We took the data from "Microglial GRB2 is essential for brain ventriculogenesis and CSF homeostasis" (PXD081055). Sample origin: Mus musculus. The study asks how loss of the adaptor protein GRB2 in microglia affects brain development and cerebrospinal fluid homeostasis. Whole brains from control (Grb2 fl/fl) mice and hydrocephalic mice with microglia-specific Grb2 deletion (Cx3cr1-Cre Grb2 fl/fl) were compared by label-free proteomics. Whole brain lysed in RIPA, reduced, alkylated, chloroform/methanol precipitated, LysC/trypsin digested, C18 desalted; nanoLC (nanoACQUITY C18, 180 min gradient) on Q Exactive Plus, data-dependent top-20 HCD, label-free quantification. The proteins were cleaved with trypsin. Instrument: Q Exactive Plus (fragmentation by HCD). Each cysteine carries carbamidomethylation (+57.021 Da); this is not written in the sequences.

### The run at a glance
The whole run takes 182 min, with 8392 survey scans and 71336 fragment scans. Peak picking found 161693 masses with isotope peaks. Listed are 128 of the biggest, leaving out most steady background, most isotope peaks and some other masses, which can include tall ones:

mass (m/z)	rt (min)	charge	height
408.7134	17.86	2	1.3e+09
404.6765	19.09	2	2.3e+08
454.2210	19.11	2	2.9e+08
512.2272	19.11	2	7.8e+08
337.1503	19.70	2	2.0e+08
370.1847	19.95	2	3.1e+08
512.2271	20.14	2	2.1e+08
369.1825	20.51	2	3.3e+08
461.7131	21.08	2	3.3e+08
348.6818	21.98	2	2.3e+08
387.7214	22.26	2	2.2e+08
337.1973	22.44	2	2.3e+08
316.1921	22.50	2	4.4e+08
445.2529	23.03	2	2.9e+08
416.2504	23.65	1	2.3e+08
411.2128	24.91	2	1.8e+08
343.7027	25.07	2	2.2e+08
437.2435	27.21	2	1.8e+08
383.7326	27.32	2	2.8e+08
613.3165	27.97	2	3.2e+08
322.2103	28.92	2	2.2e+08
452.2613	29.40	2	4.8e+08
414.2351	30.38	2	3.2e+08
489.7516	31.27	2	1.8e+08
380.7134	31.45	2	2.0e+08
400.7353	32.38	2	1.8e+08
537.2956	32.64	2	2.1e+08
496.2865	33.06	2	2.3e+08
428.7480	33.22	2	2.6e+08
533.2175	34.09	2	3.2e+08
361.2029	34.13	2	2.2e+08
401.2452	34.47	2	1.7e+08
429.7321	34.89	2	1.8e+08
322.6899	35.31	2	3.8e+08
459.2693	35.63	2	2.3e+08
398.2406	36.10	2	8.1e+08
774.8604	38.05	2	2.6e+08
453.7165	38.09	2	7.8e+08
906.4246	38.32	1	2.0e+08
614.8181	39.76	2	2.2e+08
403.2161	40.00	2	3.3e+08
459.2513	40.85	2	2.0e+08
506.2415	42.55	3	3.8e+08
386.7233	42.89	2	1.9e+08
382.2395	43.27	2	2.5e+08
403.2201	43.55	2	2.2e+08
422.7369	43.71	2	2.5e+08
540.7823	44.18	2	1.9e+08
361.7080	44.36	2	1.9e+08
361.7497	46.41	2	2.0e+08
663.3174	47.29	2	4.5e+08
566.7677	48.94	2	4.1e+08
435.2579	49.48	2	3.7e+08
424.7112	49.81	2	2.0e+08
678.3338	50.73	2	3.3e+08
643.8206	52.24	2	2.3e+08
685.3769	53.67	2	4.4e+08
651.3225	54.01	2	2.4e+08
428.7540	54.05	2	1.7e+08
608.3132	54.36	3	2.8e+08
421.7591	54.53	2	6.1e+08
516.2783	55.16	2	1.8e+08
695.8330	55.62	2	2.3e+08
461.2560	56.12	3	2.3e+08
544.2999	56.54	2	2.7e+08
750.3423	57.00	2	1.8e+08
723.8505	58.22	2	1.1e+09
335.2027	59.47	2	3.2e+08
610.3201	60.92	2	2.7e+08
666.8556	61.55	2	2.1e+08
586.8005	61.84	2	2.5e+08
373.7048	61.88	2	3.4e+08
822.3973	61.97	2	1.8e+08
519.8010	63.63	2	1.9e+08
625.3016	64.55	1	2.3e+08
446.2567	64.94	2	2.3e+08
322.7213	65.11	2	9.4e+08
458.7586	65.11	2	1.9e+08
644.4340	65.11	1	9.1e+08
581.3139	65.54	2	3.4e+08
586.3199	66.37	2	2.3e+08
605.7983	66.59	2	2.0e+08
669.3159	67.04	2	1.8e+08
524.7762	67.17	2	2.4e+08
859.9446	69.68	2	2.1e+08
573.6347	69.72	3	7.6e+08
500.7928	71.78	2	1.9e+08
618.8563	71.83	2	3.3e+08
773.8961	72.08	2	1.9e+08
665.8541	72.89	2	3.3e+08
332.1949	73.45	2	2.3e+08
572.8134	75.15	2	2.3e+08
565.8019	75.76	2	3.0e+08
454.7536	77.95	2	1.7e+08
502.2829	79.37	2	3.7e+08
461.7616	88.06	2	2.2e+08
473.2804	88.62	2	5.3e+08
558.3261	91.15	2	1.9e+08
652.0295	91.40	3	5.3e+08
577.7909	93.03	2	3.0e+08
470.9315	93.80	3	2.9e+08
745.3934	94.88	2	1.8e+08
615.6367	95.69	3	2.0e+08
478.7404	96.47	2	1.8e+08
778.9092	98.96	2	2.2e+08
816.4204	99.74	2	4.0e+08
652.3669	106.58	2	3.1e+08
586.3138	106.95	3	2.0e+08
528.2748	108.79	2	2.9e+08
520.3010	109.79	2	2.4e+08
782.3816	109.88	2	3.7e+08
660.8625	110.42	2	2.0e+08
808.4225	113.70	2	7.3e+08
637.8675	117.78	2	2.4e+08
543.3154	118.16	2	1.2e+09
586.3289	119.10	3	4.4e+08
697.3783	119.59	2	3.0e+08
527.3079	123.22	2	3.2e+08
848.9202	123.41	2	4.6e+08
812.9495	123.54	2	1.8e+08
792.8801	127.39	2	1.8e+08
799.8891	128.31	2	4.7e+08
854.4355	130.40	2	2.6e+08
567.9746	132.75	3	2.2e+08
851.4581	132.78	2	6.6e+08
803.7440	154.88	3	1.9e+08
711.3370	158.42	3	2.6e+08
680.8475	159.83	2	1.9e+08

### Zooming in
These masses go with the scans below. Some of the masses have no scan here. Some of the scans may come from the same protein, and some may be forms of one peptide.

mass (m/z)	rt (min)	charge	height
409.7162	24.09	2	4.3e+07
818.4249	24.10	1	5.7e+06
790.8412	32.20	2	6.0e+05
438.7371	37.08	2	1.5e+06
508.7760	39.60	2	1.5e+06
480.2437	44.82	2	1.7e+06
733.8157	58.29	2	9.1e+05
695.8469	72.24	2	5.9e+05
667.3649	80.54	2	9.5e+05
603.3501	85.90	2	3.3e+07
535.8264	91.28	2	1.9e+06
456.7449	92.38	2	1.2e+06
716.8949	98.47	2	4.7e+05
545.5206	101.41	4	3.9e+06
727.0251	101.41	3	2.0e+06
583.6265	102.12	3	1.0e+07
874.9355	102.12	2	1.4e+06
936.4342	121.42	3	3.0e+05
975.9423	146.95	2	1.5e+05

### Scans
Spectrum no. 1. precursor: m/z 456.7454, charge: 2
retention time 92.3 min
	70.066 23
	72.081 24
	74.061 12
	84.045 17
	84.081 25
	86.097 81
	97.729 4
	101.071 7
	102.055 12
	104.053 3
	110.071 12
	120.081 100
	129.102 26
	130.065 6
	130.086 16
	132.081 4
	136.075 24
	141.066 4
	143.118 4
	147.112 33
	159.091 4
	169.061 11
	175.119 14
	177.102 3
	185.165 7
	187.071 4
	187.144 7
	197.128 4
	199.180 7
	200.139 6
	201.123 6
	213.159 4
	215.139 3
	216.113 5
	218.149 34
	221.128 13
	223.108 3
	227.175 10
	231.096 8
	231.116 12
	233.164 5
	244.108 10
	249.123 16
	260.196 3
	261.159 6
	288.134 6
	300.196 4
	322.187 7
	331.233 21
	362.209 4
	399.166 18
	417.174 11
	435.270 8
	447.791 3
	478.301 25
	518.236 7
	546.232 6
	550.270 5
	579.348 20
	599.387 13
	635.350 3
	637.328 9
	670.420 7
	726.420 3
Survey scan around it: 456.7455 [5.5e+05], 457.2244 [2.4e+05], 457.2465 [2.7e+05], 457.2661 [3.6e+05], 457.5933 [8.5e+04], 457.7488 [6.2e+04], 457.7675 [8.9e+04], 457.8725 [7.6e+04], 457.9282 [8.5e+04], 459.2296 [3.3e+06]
Proposed peptide: EGFTFLAK (99%)
Source protein: Ubiquitin-like modifier-activating enzyme ATG7 (Atg7, Q9D906)
Identified fragments: {"120.081": "F immonium", "86.097": "L/I immonium", "218.149": "y(2)+", "147.112": "y(1)+", "129.102": "y(1)-H2O+", "84.081": "K-NH3 immonium", "478.301": "y(4)+", "331.233": "y(3)+", "579.348": "y(5)+", "84.045": "E-H2O immonium", "249.123": "internal FT", "130.086": "y(1)-NH3+", "221.128": "internal FT-CO", "74.061": "T immonium", "102.055": "a(1)+", "169.061": "b(2)-H2O+", "417.174": "b(4)-H2O+", "200.139": "y(2)-H2O+", "261.159": "internal FL", "201.123": "y(2)-NH3+", "233.164": "internal FL-CO", "362.209": "internal TFL", "187.071": "b(2)+", "726.420": "y(6)+"}

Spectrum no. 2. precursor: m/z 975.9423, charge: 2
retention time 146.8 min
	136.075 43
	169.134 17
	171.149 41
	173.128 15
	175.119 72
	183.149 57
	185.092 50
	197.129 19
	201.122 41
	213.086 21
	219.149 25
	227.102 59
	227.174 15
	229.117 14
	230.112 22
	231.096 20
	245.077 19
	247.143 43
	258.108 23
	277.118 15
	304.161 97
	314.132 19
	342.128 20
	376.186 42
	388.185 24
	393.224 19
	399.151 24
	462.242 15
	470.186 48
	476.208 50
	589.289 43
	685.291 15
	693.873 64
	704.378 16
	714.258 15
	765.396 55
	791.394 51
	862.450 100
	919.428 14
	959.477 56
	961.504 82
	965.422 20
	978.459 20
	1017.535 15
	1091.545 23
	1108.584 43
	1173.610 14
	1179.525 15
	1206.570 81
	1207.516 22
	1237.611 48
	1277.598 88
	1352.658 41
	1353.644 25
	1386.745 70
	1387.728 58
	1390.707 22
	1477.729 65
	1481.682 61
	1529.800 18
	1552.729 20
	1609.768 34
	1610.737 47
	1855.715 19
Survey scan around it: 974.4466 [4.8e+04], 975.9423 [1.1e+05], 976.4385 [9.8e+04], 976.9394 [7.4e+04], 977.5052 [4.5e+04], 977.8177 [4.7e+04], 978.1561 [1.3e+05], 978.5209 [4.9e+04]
Proposed peptide: DPEGAEDEFVASIETWR (99%)
Source protein: (Lyso)-N-acylphosphatidylethanolamine lipase (Abhd4, Q8VD66)
Identified fragments: {"862.450": "y(7)+", "961.504": "y(8)+", "175.119": "y(1)+", "1481.682": "y(12)+", "791.394": "y(6)+", "185.092": "a(2)+", "470.186": "b(5)+", "1237.611": "y(10)+", "1108.584": "y(9)+", "376.186": "internal EFV", "1352.658": "y(11)+", "1609.768": "y(14)+", "399.151": "b(4)+", "1091.545": "y(9)-NH3+", "258.108": "internal EGA", "213.086": "b(2)+", "1552.729": "y(13)+", "342.128": "b(3)+", "314.132": "a(3)+", "704.378": "y(5)+", "714.258": "b(7)+", "462.242": "y(3)+"}

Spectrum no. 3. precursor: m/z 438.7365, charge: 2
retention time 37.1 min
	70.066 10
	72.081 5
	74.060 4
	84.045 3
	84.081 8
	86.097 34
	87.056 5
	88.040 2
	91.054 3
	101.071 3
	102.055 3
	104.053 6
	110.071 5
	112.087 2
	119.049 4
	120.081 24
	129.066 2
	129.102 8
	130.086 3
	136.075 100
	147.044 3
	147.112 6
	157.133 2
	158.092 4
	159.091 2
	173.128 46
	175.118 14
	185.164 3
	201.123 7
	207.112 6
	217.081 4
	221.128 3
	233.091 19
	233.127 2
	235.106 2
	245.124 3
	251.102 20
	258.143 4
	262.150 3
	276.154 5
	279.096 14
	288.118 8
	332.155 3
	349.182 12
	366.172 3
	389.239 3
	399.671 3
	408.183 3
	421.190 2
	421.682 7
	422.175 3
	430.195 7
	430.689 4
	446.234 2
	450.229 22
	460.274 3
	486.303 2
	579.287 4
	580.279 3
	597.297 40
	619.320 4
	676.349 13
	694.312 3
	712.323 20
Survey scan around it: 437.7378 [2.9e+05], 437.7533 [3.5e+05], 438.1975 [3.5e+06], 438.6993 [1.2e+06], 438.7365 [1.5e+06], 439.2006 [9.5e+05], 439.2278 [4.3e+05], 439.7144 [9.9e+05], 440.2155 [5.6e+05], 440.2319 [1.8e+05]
Proposed peptide: SLSEAIEK (99%)
Source protein: Bridge-like lipid transfer protein family member 3B (Bltp3b, A2RSJ4)
Identified fragments: {"173.128": "a(2)+", "86.097": "L/I immonium", "676.349": "y(6)+", "84.081": "K-NH3 immonium", "288.118": "internal SEA", "129.102": "y(1)-H2O+", "201.123": "b(2)+", "147.112": "y(1)+", "276.154": "y(2)+", "258.143": "y(2)-H2O+", "460.274": "y(4)+", "130.086": "y(1)-NH3+", "84.045": "E-H2O immonium", "102.055": "E immonium", "389.239": "y(3)+"}

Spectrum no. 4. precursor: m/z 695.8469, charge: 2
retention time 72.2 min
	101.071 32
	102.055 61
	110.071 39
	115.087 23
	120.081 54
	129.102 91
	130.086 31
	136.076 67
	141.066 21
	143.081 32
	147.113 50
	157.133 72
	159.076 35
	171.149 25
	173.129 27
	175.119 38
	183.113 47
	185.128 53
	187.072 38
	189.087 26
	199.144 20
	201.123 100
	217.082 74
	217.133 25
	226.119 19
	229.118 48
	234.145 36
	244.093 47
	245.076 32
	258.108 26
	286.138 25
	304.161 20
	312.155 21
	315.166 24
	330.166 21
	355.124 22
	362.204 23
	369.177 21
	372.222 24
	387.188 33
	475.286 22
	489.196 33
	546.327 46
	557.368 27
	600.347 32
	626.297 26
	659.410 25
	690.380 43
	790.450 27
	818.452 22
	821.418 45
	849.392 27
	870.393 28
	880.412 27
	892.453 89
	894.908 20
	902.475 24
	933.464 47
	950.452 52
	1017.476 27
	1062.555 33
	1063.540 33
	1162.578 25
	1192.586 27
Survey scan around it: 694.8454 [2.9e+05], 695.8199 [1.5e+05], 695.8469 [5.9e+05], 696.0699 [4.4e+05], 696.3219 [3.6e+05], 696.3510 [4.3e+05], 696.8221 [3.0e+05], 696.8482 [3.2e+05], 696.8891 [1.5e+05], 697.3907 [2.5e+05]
Proposed peptide: AADSLDTCPILSK (90%)
Source protein: Zinc finger protein 512B (Zfp512b, B7ZCR6)
Identified fragments: {"129.102": "y(1)-H2O+", "147.113": "y(1)+", "933.464": "y(8)+", "234.145": "y(2)+", "143.081": "b(2)+", "130.086": "y(1)-NH3+", "557.368": "y(5)+", "258.108": "b(3)+", "115.087": "a(2)+"}
Probably co-isolated: EVDEQMLAIQSK [z=2] - b(2)+ 229.118, y(3)+ 362.204, y(4)+ 475.286, y(5)+ 546.327, y(6)+ 659.410, y(7)+ 790.450, y(10)+ 1162.578

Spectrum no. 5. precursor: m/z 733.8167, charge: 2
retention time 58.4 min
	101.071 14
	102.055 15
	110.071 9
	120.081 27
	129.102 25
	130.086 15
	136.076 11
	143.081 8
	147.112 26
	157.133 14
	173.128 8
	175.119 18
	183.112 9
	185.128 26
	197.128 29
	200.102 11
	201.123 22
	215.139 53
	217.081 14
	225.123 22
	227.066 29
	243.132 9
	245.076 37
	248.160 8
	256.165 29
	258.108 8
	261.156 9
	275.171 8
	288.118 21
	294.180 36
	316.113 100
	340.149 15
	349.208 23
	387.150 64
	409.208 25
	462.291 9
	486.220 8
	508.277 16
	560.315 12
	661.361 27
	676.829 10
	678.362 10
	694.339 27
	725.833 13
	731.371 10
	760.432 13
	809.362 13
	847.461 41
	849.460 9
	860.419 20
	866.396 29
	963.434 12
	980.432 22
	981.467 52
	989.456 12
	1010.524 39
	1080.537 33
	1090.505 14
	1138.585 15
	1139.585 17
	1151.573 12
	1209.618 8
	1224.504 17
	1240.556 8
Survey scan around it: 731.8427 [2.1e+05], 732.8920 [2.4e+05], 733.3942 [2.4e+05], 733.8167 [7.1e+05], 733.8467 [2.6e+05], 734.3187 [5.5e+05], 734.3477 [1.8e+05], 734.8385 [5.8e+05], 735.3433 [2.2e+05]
Proposed peptide: ELDENGDGEVDFK (99%)
Source protein: Protein S100-A1 (S100a1, P56565)
Identified fragments: {"215.139": "a(2)+", "294.180": "y(2)+", "866.396": "y(8)+", "120.081": "F immonium", "694.339": "y(6)+", "147.112": "y(1)+", "129.102": "y(1)-H2O+", "409.208": "y(3)+", "980.432": "y(9)+", "225.123": "b(2)-H2O+", "1224.504": "y(11)+", "508.277": "y(4)+", "340.149": "b(3)-H2O+", "102.055": "a(1)+", "130.086": "y(1)-NH3+", "809.362": "y(7)+", "243.132": "b(2)+"}
Probably co-isolated: IAAAQYSVTGSAVAR [z=2] - y(1)+ 175.119, b(2)+ 185.128, b(3)+ 256.165, y(6)+ 560.315, y(7)+ 661.361, y(8)+ 760.432, y(9)+ 847.461, y(10)+ 1010.524, y(11)+ 1138.585, y(12)+ 1209.618

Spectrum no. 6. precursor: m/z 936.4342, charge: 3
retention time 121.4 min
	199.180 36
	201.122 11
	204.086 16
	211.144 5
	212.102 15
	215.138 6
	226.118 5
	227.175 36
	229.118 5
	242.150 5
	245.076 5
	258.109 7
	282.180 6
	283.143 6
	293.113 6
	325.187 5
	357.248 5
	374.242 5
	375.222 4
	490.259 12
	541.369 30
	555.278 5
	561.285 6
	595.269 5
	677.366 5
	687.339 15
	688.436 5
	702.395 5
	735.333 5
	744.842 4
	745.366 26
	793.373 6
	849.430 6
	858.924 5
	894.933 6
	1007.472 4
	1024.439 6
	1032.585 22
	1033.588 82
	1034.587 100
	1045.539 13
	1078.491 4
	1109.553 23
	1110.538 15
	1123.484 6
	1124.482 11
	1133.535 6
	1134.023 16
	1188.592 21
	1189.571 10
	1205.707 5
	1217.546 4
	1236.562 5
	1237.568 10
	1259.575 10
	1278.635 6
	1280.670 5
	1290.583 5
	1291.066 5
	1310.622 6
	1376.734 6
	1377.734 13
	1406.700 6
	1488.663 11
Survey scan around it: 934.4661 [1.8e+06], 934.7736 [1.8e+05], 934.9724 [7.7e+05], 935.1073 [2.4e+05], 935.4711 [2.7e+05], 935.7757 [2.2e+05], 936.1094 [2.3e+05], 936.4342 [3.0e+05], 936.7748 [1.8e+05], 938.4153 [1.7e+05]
Proposed peptide: ILFYDSEQDKEQ[Deamidated]SNPYM[Oxidation]VLDIDK (45%); else ILFYDSEQ[Deamidated]DKEQSNPYM[Oxidation]VLDIDK (35%); else ILFYDSEQDKEQSN[Deamidated]PYM[Oxidation]VLDIDK (5%)
Positional isomers that this scan does not fully resolve.
Source protein: Rho-associated protein kinase 2 (Rock2, P70336)
Identified fragments for the leading candidate: {"227.175": "b(2)+", "199.180": "a(2)+", "1109.553": "y(9)+", "1310.622": "y(11)+", "849.430": "y(7)+", "374.242": "b(3)+", "702.395": "y(6)+", "555.278": "y(9)++", "1291.066": "y(21)++", "375.222": "y(3)+", "1078.491": "y(18)++", "1217.546": "y(20)++"}

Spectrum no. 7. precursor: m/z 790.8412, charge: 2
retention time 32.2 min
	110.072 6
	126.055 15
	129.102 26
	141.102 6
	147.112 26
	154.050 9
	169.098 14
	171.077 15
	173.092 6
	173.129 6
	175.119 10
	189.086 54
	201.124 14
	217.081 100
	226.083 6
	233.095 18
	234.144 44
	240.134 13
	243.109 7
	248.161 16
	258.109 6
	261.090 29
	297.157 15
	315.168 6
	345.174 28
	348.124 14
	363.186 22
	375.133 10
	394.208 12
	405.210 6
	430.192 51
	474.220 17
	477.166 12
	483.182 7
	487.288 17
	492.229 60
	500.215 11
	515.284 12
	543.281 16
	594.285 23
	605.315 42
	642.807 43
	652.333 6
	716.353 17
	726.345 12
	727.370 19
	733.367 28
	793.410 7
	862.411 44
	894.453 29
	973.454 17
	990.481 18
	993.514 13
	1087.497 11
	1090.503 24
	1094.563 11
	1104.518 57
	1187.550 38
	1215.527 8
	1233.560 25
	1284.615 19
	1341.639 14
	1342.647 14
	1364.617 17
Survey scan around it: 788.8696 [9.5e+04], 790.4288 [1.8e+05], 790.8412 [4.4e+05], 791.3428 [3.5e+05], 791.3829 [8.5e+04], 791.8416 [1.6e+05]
Proposed peptide: SEMENQEQIEESK (99%)
Source protein: Protein disulfide-isomerase TMX3 (Tmx3, Q8BXZ1)
Identified fragments: {"217.081": "b(2)+", "492.229": "y(4)+", "1104.518": "y(9)+", "189.086": "a(2)+", "862.411": "y(7)+", "234.144": "y(2)+", "605.315": "y(5)+", "261.090": "internal EM", "733.367": "y(6)+", "345.174": "y(3)-H2O+", "147.112": "y(1)+", "129.102": "y(1)-H2O+", "1233.560": "y(10)+", "363.186": "y(3)+", "233.095": "internal EM-CO", "990.481": "y(8)+", "474.220": "y(4)-H2O+", "973.454": "y(8)-NH3+", "716.353": "y(6)-NH3+", "348.124": "b(3)+", "477.166": "b(4)+", "1087.497": "y(9)-NH3+", "375.133": "internal MEN", "243.109": "internal NQ", "258.109": "internal QE"}

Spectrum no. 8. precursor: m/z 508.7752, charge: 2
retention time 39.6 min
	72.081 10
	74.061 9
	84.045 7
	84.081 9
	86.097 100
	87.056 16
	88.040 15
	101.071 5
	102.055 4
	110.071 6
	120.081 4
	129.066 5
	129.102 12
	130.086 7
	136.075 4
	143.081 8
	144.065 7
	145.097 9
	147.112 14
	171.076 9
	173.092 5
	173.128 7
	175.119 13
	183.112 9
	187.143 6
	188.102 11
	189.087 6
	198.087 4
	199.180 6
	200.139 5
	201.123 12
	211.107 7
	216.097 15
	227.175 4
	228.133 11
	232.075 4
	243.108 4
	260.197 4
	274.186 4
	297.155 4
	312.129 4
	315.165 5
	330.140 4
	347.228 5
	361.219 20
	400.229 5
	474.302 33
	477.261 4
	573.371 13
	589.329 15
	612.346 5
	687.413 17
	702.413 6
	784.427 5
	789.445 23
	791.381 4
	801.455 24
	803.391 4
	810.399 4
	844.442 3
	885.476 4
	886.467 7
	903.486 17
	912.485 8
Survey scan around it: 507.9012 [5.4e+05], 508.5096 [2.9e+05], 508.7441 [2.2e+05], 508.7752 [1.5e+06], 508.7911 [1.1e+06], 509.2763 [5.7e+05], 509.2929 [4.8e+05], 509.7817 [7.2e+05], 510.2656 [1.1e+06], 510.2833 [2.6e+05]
Proposed peptide: NTNNVISVR (90%)
Source protein: Threonine--tRNA ligase 2, cytoplasmic (Tars3, Q8BLY2)
Identified fragments: {"86.097": "L/I immonium", "474.302": "y(4)+", "801.455": "y(7)+", "361.219": "y(3)+", "687.413": "y(6)+", "87.056": "a(1)+", "216.097": "b(2)+", "573.371": "y(5)+", "175.119": "y(1)+", "201.123": "internal IS", "188.102": "a(2)+", "72.081": "V immonium", "183.112": "internal IS-H2O", "74.061": "T immonium", "173.128": "internal IS-CO", "784.427": "y(7)-NH3+", "198.087": "b(2)-H2O+", "330.140": "b(3)+", "312.129": "b(3)-H2O+", "885.476": "y(8)-NH3+", "274.186": "y(2)+"}

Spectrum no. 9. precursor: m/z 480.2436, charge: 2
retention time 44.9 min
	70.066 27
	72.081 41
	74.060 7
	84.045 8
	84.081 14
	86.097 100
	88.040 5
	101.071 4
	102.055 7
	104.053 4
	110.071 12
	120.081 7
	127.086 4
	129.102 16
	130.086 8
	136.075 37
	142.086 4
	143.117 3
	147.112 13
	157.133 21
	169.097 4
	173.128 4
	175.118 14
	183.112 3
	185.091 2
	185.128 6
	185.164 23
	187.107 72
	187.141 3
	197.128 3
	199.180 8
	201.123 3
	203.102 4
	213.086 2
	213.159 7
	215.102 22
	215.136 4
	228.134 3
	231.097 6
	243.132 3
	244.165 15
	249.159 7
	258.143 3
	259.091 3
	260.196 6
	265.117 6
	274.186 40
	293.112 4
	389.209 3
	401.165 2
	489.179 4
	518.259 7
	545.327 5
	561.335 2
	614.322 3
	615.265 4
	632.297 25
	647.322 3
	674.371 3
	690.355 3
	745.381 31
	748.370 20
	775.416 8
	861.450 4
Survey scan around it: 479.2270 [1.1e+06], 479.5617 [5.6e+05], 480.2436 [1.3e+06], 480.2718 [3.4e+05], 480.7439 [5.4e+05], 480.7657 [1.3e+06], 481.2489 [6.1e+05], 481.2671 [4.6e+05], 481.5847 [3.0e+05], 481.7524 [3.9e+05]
Proposed peptide: DVLNEDVR (99%)
Source protein: Rho-associated protein kinase 2 (Rock2, P70336)
Identified fragments: {"86.097": "L/I immonium", "187.107": "a(2)+", "72.081": "V immonium", "274.186": "y(2)+", "745.381": "y(6)+", "632.297": "y(5)+", "185.164": "internal VL-CO", "215.102": "b(2)+", "175.118": "y(1)+", "84.045": "E-H2O immonium", "518.259": "y(4)+", "102.055": "E immonium", "213.159": "internal VL", "88.040": "a(1)+", "615.265": "y(5)-NH3+", "228.134": "internal LN", "389.209": "y(3)+"}

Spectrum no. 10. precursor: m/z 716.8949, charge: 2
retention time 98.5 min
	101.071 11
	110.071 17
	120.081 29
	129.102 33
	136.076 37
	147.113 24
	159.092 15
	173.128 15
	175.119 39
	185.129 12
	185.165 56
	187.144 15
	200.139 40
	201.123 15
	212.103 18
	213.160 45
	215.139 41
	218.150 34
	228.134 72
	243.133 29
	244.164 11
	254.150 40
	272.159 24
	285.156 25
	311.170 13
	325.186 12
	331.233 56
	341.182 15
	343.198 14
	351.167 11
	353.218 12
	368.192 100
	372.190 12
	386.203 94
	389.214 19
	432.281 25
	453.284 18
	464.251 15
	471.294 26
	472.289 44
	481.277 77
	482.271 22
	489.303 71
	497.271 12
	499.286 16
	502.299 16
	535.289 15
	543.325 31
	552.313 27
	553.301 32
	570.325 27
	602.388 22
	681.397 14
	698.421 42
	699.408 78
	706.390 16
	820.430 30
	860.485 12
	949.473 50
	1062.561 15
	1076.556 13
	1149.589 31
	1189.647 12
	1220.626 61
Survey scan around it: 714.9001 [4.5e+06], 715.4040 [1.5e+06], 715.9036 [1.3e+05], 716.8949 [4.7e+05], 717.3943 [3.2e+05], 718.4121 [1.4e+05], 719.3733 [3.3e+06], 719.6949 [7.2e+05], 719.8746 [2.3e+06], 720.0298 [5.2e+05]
Proposed peptide: VIASLENYAPLSR (99%)
Source protein: Cytochrome b-c1 complex subunit 2, mitochondrial (Uqcrc2, Q9DB77)
Identified fragments: {"1220.626": "y(11)+", "185.165": "a(2)+", "949.473": "y(8)+", "213.160": "b(2)+", "472.289": "y(4)+", "254.150": "internal IAS-H2O", "175.119": "y(1)+", "136.076": "Y immonium", "1149.589": "y(10)+", "543.325": "y(5)+", "820.430": "y(7)+", "272.159": "internal IAS", "706.390": "y(6)+", "1062.561": "y(9)+", "353.218": "b(4)-H2O+"}

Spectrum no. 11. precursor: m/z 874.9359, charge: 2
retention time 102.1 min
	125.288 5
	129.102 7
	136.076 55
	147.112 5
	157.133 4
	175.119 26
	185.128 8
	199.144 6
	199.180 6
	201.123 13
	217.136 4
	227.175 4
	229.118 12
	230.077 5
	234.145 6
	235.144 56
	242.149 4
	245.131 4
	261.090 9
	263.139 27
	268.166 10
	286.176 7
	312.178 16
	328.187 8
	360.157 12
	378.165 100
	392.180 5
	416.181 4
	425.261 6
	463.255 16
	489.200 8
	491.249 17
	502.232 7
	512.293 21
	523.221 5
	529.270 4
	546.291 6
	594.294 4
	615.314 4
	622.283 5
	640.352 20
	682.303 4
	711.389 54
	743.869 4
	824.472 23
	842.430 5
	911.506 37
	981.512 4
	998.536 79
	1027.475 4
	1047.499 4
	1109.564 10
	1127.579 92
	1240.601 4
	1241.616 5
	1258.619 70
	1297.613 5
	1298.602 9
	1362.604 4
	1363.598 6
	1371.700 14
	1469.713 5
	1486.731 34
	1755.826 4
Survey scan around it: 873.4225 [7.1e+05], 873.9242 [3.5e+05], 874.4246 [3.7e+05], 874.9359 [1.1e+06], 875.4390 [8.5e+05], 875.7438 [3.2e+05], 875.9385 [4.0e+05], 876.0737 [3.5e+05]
Proposed peptide: YVDLMESSIAQSIHR (99%)
Source protein: Calcium-dependent secretion activator 1 (Cadps, Q80TJ1)
Identified fragments: {"378.165": "b(3)+", "1127.579": "y(10)+", "998.536": "y(9)+", "1258.619": "y(11)+", "235.144": "a(2)+", "136.076": "Y immonium", "711.389": "y(6)+", "911.506": "y(8)+", "1486.731": "y(13)+", "263.139": "b(2)+", "175.119": "y(1)+", "824.472": "y(7)+", "512.293": "y(4)+", "640.352": "y(5)+", "491.249": "b(4)+", "463.255": "a(4)+", "312.178": "y(2)+", "1371.700": "y(12)+", "201.123": "internal SI", "360.157": "b(3)-H2O+", "229.118": "internal DL", "1109.564": "y(10)-H2O+", "261.090": "internal ME", "185.128": "internal IA", "328.187": "internal VDL", "489.200": "internal DLME", "425.261": "y(3)+", "1469.713": "y(13)-NH3+", "245.131": "b(2)-H2O+", "981.512": "y(9)-NH3+", "1240.601": "y(11)-H2O+", "743.869": "y(13)++", "157.133": "internal IA-CO"}

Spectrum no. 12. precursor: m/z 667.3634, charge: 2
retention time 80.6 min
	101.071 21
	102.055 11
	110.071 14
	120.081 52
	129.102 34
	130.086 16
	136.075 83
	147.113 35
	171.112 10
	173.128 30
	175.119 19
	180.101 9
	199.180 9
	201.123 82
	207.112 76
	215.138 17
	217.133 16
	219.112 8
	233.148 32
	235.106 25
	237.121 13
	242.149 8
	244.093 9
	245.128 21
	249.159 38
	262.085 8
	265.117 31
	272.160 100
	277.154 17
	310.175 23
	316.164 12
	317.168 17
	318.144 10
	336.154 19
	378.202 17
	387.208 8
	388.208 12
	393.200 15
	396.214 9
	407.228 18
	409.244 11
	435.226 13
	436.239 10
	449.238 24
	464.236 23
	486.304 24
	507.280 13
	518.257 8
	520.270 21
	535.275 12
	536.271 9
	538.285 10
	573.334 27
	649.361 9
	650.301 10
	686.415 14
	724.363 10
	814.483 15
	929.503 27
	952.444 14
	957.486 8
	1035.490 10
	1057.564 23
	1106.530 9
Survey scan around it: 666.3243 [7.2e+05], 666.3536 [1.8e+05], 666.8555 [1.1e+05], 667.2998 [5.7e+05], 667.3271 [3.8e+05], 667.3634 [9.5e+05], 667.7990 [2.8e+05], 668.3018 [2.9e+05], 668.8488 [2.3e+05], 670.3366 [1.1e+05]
Proposed peptide: YLQDQLSPLTR (90%)
Source protein: TNFAIP3-interacting protein 1 (Tnip1, Q9WUU8)
Identified fragments: {"136.075": "Y immonium", "249.159": "a(2)+", "929.503": "y(8)+", "573.334": "y(5)+", "486.304": "y(4)+", "1057.564": "y(9)+", "101.071": "Q immonium", "175.119": "y(1)+", "277.154": "b(2)+", "814.483": "y(7)+", "686.415": "y(6)+"}
Probably co-isolated: SFM[Oxidation]NNWEVYK [z=2] - y(1)+ 147.113, b(2)+ 235.106, y(2)+ 310.175, y(3)+ 409.244, y(4)+ 538.285, y(5)+ 724.363, y(7)+ 952.444

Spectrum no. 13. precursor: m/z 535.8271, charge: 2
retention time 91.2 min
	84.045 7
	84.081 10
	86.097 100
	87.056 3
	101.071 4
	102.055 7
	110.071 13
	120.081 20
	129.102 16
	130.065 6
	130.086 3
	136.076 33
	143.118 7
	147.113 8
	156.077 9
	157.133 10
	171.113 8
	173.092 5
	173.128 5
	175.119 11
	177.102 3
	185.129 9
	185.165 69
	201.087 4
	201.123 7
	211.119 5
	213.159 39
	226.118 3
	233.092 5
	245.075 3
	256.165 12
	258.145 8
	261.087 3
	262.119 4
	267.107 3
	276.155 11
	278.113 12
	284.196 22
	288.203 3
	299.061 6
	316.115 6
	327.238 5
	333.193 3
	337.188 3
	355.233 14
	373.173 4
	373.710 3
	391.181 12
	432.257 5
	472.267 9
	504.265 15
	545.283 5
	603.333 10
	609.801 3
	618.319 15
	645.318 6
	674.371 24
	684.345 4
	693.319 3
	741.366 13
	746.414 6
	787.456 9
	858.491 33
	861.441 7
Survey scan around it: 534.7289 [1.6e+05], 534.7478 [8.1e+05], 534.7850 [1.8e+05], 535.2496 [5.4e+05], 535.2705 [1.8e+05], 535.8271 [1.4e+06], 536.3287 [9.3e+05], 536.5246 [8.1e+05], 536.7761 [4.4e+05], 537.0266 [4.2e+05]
Proposed peptide: LVAIAVIDEK (99%)
Source protein: Protein disulfide-isomerase TMX3 (Tmx3, Q8BXZ1)
Identified fragments: {"86.097": "L/I immonium", "185.165": "a(2)+", "213.159": "b(2)+", "858.491": "y(8)+", "674.371": "y(6)+", "284.196": "b(3)+", "129.102": "y(1)-H2O+", "504.265": "y(4)+", "355.233": "internal VAIA", "391.181": "y(3)+", "256.165": "internal AIA", "276.155": "y(2)+", "157.133": "internal AI-CO", "603.333": "y(5)+", "84.081": "K-NH3 immonium", "787.456": "y(7)+", "185.129": "internal AI", "147.113": "y(1)+", "171.113": "internal VA", "258.145": "y(2)-H2O+", "143.118": "internal VA-CO", "84.045": "E-H2O immonium", "102.055": "E immonium", "373.173": "y(3)-H2O+", "130.086": "y(1)-NH3+", "245.075": "internal DE"}
Probably co-isolated: ARPFPDGLAEDIDKGEVSAR [z=4] - y(1)+ 175.119, y(4)+ 432.257, b(4)+ 472.267, y(6)+ 618.319, b(6)+ 684.345, b(7)+ 741.366, y(7)+ 746.414, y(8)+ 861.441

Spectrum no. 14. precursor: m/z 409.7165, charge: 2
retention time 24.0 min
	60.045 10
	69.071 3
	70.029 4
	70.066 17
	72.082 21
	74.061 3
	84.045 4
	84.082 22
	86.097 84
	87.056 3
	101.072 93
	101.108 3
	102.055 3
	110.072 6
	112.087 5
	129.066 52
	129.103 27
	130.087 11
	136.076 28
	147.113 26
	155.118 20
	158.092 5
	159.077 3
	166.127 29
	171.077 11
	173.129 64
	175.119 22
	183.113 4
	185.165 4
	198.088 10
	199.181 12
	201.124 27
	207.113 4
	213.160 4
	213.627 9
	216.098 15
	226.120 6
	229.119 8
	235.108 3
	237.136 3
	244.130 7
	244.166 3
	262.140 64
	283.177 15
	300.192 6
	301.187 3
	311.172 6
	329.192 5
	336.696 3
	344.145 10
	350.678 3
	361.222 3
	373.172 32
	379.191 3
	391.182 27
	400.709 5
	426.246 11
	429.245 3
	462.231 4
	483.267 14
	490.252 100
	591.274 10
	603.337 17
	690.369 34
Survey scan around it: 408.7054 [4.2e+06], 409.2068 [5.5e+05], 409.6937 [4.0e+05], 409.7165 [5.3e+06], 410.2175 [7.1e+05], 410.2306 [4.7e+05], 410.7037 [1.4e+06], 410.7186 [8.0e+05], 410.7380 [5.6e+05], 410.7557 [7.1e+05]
Proposed peptide: GASIVEDK (99%)
Source protein: Glutamate dehydrogenase 1, mitochondrial (Glud1, P26443)
Identified fragments: {"490.252": "y(4)+", "101.072": "a(2)+", "86.097": "L/I immonium", "173.129": "internal SI-CO", "262.140": "y(2)+", "129.066": "b(2)+", "690.369": "y(6)+", "373.172": "y(3)-H2O+", "129.103": "y(1)-H2O+", "201.124": "internal SI", "391.182": "y(3)+", "147.113": "y(1)+", "84.082": "K-NH3 immonium", "72.082": "V immonium", "603.337": "y(5)+", "216.098": "b(3)+", "130.087": "y(1)-NH3+", "60.045": "S immonium", "198.088": "b(3)-H2O+", "344.145": "internal VED", "229.119": "internal VE", "244.130": "y(2)-H2O+", "300.192": "internal SIV", "311.172": "b(4)-H2O+", "400.709": "parent-H2O++", "183.113": "internal SI-H2O", "185.165": "internal IV-CO", "84.045": "E-H2O immonium", "213.160": "internal IV", "159.077": "internal AS", "101.108": "K immonium", "102.055": "E immonium"}

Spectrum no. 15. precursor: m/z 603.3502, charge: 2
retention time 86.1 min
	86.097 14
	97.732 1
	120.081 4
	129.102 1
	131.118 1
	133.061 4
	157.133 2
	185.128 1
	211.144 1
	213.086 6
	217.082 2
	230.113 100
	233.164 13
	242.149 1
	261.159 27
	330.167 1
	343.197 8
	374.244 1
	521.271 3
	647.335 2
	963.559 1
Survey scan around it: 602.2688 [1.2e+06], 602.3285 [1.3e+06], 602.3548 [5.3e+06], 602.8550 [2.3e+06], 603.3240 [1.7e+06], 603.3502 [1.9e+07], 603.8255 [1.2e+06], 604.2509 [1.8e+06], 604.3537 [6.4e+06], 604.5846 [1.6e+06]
Proposed peptide: no reliable match

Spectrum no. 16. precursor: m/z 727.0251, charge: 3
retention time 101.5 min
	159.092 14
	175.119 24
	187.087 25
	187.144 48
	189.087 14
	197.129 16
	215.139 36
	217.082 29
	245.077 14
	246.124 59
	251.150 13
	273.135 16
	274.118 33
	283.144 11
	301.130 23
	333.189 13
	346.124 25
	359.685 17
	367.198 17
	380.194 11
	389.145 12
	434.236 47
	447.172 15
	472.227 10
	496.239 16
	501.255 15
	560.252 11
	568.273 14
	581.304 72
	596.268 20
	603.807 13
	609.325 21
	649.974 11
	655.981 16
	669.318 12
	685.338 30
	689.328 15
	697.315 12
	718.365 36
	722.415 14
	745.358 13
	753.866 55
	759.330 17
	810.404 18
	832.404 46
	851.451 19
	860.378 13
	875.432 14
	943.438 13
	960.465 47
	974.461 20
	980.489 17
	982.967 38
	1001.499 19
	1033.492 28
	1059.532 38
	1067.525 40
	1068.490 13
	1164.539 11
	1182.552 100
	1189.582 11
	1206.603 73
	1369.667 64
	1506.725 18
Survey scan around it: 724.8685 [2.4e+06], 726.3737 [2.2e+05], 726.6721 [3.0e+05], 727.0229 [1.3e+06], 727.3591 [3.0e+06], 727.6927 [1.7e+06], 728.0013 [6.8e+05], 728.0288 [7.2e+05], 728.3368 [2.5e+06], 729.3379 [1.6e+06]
Proposed peptide: ITSEELHYFVQNHFTSAR (99%)
Source protein: Cytochrome b-c1 complex subunit 2, mitochondrial (Uqcrc2, Q9DB77)
Identified fragments: {"1206.603": "y(10)+", "581.304": "y(5)+", "1369.667": "y(11)+", "753.866": "y(12)++", "187.144": "a(2)+", "960.465": "y(8)+", "434.236": "y(4)+", "832.404": "y(7)+", "1059.532": "y(9)+", "982.967": "y(16)++", "718.365": "y(6)+", "215.139": "b(2)+", "685.338": "y(11)++", "217.082": "internal SE", "1033.492": "y(17)++", "346.124": "internal SEE", "175.119": "y(1)+", "301.130": "internal HY", "974.461": "y(16)-NH3++", "810.404": "b(7)+", "1506.725": "y(12)+", "359.685": "y(6)++", "273.135": "internal HY-CO", "197.129": "b(2)-H2O+", "689.328": "y(17)+++", "447.172": "internal TSEE", "189.087": "internal TS", "745.358": "y(12)-NH3++", "943.438": "y(8)-NH3+", "333.189": "y(3)+", "603.807": "y(10)++", "251.150": "internal LH", "1189.582": "y(10)-NH3+", "560.252": "b(5)+", "380.194": "internal ELH", "472.227": "y(8)-NH3++"}

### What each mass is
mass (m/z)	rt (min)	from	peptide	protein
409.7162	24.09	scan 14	GASIVEDK	Glud1
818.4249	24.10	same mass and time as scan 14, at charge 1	GASIVEDK	Glud1
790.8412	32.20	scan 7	SEMENQEQIEESK	Tmx3
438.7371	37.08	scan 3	SLSEAIEK	Bltp3b
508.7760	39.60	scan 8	NTNNVISVR	Tars3
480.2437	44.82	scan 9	DVLNEDVR	Rock2
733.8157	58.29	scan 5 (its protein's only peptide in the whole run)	ELDENGDGEVDFK	S100a1 (rests on one peptide)
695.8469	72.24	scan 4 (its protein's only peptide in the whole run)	AADSLDTCPILSK	Zfp512b (rests on one peptide)
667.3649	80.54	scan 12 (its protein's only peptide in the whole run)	YLQDQLSPLTR	Tnip1 (rests on one peptide)
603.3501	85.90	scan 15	unknown	-
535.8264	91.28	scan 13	LVAIAVIDEK	Tmx3
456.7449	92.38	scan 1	EGFTFLAK	Atg7
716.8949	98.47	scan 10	VIASLENYAPLSR	Uqcrc2
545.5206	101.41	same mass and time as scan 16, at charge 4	ITSEELHYFVQNHFTSAR	Uqcrc2
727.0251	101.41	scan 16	ITSEELHYFVQNHFTSAR	Uqcrc2
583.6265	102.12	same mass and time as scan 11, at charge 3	YVDLMESSIAQSIHR	Cadps
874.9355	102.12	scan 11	YVDLMESSIAQSIHR	Cadps
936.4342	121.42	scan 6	ILFYDSEQDKEQ[Deamidated]SNPYM[Oxidation]VLDIDK (site uncertain)	Rock2
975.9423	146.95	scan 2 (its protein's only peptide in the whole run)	DPEGAEDEFVASIETWR	Abhd4 (rests on one peptide)

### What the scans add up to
- Scans 6 and 9: 2 peptides of Rho-associated protein kinase 2 (Rock2, P70336). These scans cover residues 783-790 and 1182-1204 of its 1388 residues.
- Scans 7 and 13: 2 peptides of Protein disulfide-isomerase TMX3 (Tmx3, Q8BXZ1). These scans cover residues 251-260 and 418-430 of its 456 residues.
- Scans 10 and 16: 2 peptides of Cytochrome b-c1 complex subunit 2, mitochondrial (Uqcrc2, Q9DB77). These scans cover residues 48-60 and 200-217 of its 453 residues.